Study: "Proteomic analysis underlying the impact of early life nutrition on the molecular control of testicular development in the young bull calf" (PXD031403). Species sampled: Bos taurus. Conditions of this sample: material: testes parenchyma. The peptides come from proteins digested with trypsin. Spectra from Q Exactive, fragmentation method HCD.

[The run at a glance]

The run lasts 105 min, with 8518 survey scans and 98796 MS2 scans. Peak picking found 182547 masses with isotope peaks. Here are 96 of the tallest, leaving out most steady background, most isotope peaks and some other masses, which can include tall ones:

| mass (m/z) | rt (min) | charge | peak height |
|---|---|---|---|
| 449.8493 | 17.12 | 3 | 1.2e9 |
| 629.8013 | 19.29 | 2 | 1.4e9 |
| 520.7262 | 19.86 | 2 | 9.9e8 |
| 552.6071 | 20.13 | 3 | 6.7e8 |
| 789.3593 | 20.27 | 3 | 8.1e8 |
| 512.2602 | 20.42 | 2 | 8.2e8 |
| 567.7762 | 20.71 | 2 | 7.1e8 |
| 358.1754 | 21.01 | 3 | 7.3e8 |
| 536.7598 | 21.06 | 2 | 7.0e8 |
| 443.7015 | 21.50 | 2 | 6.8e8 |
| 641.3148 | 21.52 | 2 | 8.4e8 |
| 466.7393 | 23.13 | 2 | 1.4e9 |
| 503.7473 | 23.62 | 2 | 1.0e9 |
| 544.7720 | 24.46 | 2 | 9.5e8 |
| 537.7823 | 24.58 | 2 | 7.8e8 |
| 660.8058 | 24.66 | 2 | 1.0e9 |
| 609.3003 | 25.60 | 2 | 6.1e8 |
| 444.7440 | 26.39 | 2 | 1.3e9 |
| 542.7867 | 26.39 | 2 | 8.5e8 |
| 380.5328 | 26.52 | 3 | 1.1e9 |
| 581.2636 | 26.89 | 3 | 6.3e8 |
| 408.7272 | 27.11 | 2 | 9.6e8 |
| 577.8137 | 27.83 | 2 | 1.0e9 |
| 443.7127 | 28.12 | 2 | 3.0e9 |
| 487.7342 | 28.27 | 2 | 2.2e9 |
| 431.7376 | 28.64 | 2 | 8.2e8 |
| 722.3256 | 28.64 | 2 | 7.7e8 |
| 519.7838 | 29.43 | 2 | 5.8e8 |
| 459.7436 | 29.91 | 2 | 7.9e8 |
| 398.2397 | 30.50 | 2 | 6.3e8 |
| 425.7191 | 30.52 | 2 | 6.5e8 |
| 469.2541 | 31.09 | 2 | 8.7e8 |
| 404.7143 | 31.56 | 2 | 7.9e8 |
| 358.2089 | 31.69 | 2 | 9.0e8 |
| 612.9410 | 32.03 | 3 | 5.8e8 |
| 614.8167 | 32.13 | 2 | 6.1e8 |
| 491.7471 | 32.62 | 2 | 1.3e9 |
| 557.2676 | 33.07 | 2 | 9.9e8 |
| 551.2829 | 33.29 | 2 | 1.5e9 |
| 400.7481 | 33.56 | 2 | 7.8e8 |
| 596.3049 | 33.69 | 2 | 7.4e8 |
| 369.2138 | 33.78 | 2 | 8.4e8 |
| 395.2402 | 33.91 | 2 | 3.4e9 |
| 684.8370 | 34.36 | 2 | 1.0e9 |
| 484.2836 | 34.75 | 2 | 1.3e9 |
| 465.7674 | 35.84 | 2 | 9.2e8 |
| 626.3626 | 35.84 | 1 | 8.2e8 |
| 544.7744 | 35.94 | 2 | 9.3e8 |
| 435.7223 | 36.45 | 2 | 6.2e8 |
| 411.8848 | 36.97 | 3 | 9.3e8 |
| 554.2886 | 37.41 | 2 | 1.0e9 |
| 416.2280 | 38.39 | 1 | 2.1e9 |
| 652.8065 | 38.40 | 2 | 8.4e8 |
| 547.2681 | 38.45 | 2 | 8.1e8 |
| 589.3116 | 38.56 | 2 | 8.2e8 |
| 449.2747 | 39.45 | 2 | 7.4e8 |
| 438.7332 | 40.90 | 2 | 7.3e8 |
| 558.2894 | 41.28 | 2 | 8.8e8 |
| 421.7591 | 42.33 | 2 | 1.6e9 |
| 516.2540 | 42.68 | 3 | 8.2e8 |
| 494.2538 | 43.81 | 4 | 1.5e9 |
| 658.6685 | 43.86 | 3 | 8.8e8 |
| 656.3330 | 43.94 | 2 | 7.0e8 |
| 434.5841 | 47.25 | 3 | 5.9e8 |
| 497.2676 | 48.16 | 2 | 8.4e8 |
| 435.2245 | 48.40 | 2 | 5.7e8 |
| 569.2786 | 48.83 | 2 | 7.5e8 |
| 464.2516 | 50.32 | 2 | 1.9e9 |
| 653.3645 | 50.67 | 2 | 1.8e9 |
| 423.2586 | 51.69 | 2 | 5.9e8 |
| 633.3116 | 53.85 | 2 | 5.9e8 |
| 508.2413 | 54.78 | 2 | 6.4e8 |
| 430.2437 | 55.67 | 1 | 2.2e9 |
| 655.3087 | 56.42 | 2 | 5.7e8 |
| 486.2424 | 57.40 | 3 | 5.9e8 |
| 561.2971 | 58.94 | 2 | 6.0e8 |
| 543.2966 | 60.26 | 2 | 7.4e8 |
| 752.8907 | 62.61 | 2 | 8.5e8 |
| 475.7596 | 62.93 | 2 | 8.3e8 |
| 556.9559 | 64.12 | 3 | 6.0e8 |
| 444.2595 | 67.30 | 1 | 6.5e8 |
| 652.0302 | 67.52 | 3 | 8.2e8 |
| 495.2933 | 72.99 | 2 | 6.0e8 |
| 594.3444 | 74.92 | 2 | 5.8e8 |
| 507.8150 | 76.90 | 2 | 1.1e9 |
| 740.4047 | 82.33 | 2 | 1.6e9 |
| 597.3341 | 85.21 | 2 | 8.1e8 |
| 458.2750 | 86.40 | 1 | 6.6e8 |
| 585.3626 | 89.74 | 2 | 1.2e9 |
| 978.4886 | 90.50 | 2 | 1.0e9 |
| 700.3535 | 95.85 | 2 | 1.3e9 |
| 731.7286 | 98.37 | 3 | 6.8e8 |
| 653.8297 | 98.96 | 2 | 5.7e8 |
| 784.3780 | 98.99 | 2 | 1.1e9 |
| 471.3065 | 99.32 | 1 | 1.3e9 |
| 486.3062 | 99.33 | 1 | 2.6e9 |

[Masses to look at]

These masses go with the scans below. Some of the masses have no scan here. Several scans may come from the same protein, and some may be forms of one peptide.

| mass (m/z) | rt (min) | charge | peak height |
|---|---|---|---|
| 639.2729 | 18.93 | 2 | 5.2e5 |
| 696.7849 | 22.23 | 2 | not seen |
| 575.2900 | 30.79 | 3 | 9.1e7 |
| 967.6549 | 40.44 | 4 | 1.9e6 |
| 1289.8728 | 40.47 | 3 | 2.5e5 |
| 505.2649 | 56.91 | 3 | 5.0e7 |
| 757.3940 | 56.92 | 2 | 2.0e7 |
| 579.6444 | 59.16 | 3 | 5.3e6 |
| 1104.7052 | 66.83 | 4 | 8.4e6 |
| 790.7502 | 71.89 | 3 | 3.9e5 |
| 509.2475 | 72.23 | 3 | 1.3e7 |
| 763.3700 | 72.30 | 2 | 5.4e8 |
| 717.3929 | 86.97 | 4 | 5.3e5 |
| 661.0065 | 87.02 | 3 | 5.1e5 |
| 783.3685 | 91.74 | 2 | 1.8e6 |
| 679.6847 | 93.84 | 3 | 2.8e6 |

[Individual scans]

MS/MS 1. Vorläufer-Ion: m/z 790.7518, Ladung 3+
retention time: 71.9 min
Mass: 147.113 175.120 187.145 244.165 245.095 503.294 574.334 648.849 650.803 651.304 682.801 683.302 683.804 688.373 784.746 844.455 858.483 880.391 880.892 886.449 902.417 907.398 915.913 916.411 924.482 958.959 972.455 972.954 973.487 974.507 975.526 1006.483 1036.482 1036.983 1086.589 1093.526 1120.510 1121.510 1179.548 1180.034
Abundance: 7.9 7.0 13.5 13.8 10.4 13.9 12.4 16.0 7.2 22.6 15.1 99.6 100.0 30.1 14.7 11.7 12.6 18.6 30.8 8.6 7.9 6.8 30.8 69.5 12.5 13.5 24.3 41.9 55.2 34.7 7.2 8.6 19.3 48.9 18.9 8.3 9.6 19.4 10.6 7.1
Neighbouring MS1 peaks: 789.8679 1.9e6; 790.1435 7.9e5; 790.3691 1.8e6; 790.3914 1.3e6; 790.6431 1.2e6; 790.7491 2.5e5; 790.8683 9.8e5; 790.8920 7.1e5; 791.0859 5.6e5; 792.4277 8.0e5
Marked peaks: 147.11 y1+ +K, 886.45 y16++, 1006.48 b18++, 784.75 p-H2O+++
Peptide: EKN[Deamidated]LLHVTDTGVGMTREELVK
Estimated confidence: 25%
Lower-ranked matches: -
From: Endoplasmin (HSP90B1, Q95M18), if the peptide is right

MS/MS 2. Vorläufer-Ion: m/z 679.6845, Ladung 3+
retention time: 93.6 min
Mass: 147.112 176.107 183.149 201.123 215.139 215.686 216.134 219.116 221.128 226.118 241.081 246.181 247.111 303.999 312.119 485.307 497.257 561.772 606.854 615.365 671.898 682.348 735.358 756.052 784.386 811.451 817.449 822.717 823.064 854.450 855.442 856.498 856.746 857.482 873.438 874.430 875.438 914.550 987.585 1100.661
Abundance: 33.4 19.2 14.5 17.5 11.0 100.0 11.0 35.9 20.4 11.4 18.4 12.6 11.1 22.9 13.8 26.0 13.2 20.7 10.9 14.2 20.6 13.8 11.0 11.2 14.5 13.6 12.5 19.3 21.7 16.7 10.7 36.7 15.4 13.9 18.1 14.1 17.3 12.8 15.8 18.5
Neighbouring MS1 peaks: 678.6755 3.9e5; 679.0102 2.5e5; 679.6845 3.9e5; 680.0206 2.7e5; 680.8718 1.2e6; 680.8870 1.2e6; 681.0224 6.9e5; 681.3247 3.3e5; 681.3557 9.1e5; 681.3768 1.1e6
Marked peaks: 147.11 y1+ +K, 246.18 y2+ +V, 987.59 y8+, 1100.66 y9+ +L, 615.37 y10++ +E, 671.90 y11++ +L, 854.45 y14++ +SDY, 606.85 y10-NH3++, 241.08 b2-H2O+, 312.12 b3-H2O+
Peptide: EEASDYLELDTIK[Carbamidomethyl]NLVK
Estimated confidence: 35%
Lower-ranked matches: -
From: Endoplasmin (HSP90B1, Q95M18), if the peptide is right

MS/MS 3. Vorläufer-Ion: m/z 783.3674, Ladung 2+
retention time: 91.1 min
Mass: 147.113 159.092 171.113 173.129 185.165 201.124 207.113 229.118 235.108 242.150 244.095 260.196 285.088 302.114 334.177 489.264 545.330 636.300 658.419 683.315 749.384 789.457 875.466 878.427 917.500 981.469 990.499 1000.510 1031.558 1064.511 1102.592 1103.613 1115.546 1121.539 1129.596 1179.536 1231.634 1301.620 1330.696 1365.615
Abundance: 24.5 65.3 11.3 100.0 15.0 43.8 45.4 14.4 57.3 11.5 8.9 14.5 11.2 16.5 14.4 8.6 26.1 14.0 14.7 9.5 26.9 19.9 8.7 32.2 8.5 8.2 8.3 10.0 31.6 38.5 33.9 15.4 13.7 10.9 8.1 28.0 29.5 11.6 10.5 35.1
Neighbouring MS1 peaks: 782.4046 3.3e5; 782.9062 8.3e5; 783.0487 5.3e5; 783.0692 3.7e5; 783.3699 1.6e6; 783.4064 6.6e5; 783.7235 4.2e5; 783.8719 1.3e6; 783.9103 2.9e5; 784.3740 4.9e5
Marked peaks: 147.11 y1+ +K, 260.20 y2+ +I, 489.26 y4+ +ND, 636.30 y5+ +M[Oxidation], 749.38 y6+ +L, 878.43 y7+ +E, 1064.51 y8+ +W, 1179.54 y9+ +D, 1365.62 y10+ +W, 683.32 y10++, 201.12 b2+ +TV, 1000.51 y8-CH4SO+, 1301.62 y10-CH4SO+, 173.13 a2+, 229.12 internal DI, 302.11 internal WD, 159.09 Imm-W
Peptide: TVWDWELM[Oxidation]NDIK
Estimated confidence: 99%
Lower-ranked matches: -
From: Endoplasmin (HSP90B1, Q95M18)

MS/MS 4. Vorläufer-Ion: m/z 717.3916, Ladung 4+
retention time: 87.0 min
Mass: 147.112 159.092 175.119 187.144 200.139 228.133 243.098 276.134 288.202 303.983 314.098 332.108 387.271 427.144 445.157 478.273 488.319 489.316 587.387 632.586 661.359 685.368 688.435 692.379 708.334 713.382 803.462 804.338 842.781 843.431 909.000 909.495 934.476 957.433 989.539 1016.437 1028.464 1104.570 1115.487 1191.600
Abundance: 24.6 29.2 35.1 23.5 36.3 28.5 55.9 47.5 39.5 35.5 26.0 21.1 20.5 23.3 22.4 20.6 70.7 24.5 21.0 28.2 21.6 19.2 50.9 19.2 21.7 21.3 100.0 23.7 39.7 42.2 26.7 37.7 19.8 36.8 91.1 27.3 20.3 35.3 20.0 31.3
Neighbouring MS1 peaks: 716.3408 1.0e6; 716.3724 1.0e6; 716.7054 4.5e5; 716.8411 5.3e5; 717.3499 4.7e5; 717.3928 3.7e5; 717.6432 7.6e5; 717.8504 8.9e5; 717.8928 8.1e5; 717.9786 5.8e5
Marked peaks: nothing assigned
Peptide: not identified

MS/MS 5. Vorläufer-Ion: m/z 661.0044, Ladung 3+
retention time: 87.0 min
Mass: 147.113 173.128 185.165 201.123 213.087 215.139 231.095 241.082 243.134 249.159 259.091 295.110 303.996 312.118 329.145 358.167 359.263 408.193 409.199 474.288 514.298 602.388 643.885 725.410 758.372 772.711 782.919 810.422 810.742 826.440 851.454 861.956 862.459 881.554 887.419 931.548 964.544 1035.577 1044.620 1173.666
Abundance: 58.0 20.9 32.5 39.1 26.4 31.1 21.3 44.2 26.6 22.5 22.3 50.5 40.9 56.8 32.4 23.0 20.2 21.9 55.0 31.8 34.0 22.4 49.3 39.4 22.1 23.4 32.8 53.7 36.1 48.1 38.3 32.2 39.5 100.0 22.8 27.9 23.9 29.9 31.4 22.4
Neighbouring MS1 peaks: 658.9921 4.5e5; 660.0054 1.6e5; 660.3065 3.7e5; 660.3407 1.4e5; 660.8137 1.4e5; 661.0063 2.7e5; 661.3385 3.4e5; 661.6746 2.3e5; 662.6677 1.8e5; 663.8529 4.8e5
Marked peaks: 147.11 y1+ +K, 359.26 y3+ +LV, 474.29 y4+ +N[Deamidated], 602.39 y5+ +K, 931.55 y8+ +DTI, 1044.62 y9+ +L, 1173.67 y10+ +E, 643.89 y11++ +L, 725.41 y12++ +Y, 782.92 y13++ +D, 826.44 y14++ +S, 861.96 y15++ +A, 259.09 b2+ +EE, 514.30 y9-NH3++, 241.08 b2-H2O+, 312.12 b3-H2O+, 231.10 a2+, 215.14 internal TI, 243.13 internal LE, 862.46 y15++ M+1
Peptide: EEASDYLELDTIKN[Deamidated]LVK
Estimated confidence: 98%
Lower-ranked matches: -
From: Endoplasmin (HSP90B1, Q95M18)

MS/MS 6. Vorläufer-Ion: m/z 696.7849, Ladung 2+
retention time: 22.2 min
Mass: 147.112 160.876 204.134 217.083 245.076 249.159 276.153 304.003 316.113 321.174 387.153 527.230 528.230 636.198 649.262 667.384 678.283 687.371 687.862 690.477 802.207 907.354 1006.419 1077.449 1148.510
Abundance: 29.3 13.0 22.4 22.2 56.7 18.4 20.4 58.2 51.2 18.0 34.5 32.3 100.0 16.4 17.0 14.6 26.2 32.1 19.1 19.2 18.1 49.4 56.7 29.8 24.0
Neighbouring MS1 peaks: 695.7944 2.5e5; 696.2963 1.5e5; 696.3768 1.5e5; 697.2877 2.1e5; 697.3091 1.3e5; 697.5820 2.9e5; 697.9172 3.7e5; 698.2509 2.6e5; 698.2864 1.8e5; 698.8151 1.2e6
Marked peaks: 147.11 y1+ +K, 276.15 y2+ +E, 649.26 y5+ +EED, 907.35 y7+ +EE, 1006.42 y8+ +V, 1077.45 y9+ +A, 1148.51 y10+ +A, 245.08 b2+ +DE, 316.11 b3+ +A, 387.15 b4+ +A, 217.08 a2+
Peptide: DEAAVEEEEDEK
Estimated confidence: 99%
Lower-ranked matches: -
From: Endoplasmin (HSP90B1, Q95M18)

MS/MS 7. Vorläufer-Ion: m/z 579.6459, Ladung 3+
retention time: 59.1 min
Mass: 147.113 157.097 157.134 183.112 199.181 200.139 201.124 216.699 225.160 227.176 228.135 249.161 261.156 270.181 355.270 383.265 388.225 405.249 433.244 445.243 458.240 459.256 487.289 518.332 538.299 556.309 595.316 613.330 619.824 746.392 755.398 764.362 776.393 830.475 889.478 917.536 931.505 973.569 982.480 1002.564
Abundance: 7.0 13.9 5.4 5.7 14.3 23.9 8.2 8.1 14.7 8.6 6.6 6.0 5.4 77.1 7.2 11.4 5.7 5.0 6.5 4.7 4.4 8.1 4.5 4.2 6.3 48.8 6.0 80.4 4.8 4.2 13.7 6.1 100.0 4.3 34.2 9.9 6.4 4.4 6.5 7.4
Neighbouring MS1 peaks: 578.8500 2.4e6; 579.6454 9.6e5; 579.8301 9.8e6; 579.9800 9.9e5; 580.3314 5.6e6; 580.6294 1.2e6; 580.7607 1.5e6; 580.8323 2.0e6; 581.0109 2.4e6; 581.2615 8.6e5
Marked peaks: 147.11 y1+ +K, 261.16 y2+ +N, 982.48 y9+, 619.82 y11++ +AK[Carbamidomethyl], 755.40 y14++ +GTI, 228.14 b2+ +NL, 746.39 y14-H2O++, 200.14 a2+
Peptide: NLGTIAK[Carbamidomethyl]SGTSEFLNK
Estimated confidence: 35%
Lower-ranked matches: -
From: Endoplasmin (HSP90B1, Q95M18), if the peptide is right

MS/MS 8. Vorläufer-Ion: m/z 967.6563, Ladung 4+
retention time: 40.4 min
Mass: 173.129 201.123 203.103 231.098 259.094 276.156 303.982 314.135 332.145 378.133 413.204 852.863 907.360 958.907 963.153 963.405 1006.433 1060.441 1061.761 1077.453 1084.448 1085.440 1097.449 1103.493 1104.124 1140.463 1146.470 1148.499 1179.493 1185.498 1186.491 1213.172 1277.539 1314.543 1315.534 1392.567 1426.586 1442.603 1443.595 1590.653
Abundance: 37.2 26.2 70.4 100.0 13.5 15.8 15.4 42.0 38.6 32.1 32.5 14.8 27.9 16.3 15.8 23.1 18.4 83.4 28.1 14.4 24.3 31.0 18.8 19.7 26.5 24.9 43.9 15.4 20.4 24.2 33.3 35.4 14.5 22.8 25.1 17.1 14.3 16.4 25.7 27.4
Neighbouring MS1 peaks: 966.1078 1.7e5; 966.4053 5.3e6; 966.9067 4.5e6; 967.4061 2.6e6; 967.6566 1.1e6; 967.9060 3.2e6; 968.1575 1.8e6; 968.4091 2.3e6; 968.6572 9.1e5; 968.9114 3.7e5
Compared with scan 6, this peptide measures about 2475.04 Da heavier. Recurring here: scan 6's y2+, y7+, y9+ and y10+.
Marked peaks: 276.16 y2+ +EK, 907.36 y7+, 1077.45 y9+ +AV, 1148.50 y10+ +A, 1277.54 y11+ +E, 1392.57 y12+ +D, 1060.44 y28+++, 1146.47 y30+++ +EE, 1179.49 y31+++ +V, 1213.17 y32+++ +T, 231.10 b2+ +TE, 332.15 b3+ +T, 314.14 b3-H2O+, 413.20 b4-H2O+, 1426.59 b13-H2O+, 203.10 a2+, 963.15 p-H2O++++, 963.41 p-NH3++++, 173.13 internal TV-CO, 201.12 internal TV, 259.09 internal EE
Peptide: TETVEEPAEEEEAAKEDKEESDDEAAVEEEEDEK
Estimated confidence: 90%
Lower-ranked matches: -
From: Endoplasmin (HSP90B1, Q95M18)

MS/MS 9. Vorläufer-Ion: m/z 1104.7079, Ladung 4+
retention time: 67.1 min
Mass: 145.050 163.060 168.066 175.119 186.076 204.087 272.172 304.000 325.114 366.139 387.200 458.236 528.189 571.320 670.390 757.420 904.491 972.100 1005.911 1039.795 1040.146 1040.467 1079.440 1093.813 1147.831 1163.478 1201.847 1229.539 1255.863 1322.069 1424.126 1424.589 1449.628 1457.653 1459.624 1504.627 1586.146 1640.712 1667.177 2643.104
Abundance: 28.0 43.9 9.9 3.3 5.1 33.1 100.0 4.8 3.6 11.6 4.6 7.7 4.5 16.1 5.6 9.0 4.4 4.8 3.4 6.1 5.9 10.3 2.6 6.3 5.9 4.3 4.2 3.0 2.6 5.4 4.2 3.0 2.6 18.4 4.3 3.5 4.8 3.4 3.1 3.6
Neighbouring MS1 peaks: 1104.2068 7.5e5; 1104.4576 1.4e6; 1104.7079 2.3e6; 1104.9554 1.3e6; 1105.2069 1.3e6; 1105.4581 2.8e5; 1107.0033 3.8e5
Marked peaks: 175.12 y1+ +R, 272.17 y2+ +P, 387.20 y3+ +D, 458.24 y4+ +A, 571.32 y5+ +I, 670.39 y6+ +V, 757.42 y7+ +S, 904.49 y8+ +F, 168.07 HexNAc-2H2O oxonium, 186.08 HexNAc-H2O oxonium, 204.09 HexNAc oxonium, 366.14 HexHexNAc oxonium, 528.19 Hex2HexNAc oxonium, 972.10 Y1+++, 1039.80 Y2+++, 1093.81 Y3+++, 1147.83 Y4+++, 1201.85 Y5+++, 1457.65 Y1++
Peptide: HNN[Glycan:HexNAc2Hex8]DTQHIWESDSNEFSVIADPR isolated at M+2
Estimated confidence: 90%
Lower-ranked matches: -
From: Endoplasmin (HSP90B1, Q95M18)

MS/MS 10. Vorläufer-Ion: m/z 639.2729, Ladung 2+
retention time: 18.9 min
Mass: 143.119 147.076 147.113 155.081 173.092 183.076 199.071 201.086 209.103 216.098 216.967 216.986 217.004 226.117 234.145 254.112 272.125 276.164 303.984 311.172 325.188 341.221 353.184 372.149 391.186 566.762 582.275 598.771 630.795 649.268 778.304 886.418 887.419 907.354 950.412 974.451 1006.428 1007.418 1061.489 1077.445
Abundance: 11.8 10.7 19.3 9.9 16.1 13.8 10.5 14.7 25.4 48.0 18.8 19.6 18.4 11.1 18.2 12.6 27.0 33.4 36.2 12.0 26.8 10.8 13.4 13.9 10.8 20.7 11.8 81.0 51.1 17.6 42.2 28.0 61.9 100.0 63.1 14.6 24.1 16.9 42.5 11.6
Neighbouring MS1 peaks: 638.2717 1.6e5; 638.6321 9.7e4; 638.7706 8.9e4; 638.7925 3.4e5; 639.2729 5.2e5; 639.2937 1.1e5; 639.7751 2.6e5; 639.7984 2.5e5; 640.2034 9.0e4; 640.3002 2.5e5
Against scan 6, the neutral mass is about 115.02 Da lighter. Shared peaks include that scan's y1+, y5+, y7+, y8+ and y9+. Shifted by that mass: scan 6's b3+ to 201.09 (b2+ here), b4+ to 272.13 (b3+ here).
Marked peaks: 147.11 y1+ +K, 391.19 y3+ +DE, 649.27 y5+ +EE, 778.30 y6+ +E, 907.35 y7+ +E, 1006.43 y8+ +V, 1077.45 y9+ +A, 201.09 b2+ +EA, 272.13 b3+ +A, 183.08 b2-H2O+, 254.11 b3-H2O+, 353.18 b4-H2O+, 173.09 a2+
Peptide: EAAVEEEEDEK
Estimated confidence: 99%
Lower-ranked matches: -
From: Endoplasmin (HSP90B1, Q95M18)

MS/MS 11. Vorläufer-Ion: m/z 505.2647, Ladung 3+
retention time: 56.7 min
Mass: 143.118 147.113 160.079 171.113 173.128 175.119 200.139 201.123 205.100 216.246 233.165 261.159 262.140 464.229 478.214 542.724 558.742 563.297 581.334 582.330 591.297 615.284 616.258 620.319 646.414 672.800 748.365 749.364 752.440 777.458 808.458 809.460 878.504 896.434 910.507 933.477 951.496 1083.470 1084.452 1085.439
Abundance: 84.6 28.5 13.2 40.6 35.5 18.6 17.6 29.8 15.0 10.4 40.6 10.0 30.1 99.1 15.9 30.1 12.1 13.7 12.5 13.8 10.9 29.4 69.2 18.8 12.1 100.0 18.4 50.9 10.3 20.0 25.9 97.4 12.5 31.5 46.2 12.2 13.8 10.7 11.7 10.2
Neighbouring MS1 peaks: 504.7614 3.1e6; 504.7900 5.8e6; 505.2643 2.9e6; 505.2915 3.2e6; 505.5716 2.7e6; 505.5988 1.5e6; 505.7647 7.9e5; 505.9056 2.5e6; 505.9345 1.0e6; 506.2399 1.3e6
Marked peaks: 175.12 y1+ +R, 464.23 y4+ +GMT, 563.30 y5+ +V, 620.32 y6+ +G, 951.50 b9+, 933.48 b9-H2O+, 200.14 a2+
Peptide: NLLHVTDTGVGMTR
Estimated confidence: 90%
Lower-ranked matches: -
From: Endoplasmin (HSP90B1, Q95M18)

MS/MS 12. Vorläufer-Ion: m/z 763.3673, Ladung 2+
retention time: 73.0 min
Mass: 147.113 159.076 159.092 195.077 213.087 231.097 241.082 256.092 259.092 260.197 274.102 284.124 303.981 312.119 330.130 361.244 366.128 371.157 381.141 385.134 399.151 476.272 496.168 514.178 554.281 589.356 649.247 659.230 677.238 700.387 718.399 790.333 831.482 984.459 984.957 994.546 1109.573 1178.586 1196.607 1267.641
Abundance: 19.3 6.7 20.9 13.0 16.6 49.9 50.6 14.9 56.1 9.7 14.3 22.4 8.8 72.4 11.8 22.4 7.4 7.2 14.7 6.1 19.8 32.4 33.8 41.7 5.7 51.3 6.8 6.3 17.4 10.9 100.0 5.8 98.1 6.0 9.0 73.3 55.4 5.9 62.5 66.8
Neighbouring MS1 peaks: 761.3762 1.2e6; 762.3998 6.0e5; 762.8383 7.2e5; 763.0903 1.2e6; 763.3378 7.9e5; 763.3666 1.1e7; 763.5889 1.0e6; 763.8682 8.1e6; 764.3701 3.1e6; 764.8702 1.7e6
Compared with scan 5, the neutral mass is about 455.27 Da lighter. The peaks in common include scan 5's b2+ and y1+. Shifted by that mass: that scan's y8+ to 476.27 (y4+ here), y9+ to 589.36 (y5+ here), y10+ to 718.40 (y6+ here).
Marked peaks: 147.11 y1+ +K, 260.20 y2+ +I, 361.24 y3+ +T, 476.27 y4+ +D, 589.36 y5+ +L, 718.40 y6+ +E, 831.48 y7+ +L, 994.55 y8+ +Y, 1109.57 y9+ +D, 1196.61 y10+ +S, 1267.64 y11+ +A, 259.09 b2+ +EE, 330.13 b3+ +A, 700.39 y6-H2O+, 1178.59 y10-H2O+, 241.08 b2-H2O+, 312.12 b3-H2O+, 399.15 b4-H2O+, 514.18 b5-H2O+, 677.24 b6-H2O+, 790.33 b7-H2O+, 231.10 a2+, 159.08 internal AS, 256.09 internal ASD-H2O, 274.10 internal ASD, 366.13 internal SDY
Peptide: EEASDYLELDTIK
Estimated confidence: 99%
Lower-ranked matches: -
From: Endoplasmin (HSP90B1, Q95M18)

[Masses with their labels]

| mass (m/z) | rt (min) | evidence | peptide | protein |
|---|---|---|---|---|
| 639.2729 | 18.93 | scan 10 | EAAVEEEEDEK | HSP90B1 |
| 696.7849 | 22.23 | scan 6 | DEAAVEEEEDEK | HSP90B1 |
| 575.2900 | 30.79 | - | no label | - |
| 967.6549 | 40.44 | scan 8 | TETVEEPAEEEEAAKEDKEESDDEAAVEEEEDEK | HSP90B1 |
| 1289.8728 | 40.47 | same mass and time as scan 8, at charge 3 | TETVEEPAEEEEAAKEDKEESDDEAAVEEEEDEK | HSP90B1 |
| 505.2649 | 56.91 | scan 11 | NLLHVTDTGVGMTR | HSP90B1 |
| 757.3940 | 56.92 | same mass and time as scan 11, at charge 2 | NLLHVTDTGVGMTR | HSP90B1 |
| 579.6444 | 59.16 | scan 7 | NLGTIAK[Carbamidomethyl]SGTSEFLNK (only a guess) | HSP90B1, if the peptide is right |
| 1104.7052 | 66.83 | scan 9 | HNN[Glycan:HexNAc2Hex8]DTQHIWESDSNEFSVIADPR isolated at M+2 | HSP90B1 |
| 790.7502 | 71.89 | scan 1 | EKN[Deamidated]LLHVTDTGVGMTREELVK (only a guess) | HSP90B1, if the peptide is right |
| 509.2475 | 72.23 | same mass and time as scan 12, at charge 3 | EEASDYLELDTIK | HSP90B1 |
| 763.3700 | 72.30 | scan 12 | EEASDYLELDTIK | HSP90B1 |
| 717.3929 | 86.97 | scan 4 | no label | - |
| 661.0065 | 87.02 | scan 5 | EEASDYLELDTIKN[Deamidated]LVK | HSP90B1 |
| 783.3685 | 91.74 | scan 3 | TVWDWELM[Oxidation]NDIK | HSP90B1 |
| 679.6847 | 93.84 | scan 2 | EEASDYLELDTIK[Carbamidomethyl]NLVK (only a guess) | HSP90B1, if the peptide is right |

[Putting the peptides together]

- Scans 3, 5, 6, 8, 9, 10, 11 and 12: 8 peptides of Endoplasmin (HSP90B1, Q95M18). These scans cover residues 143-156, 215-237, 253-269, 286-319 and 329-340 of its 804 residues. Scans 1, 2 and 7 may belong here too.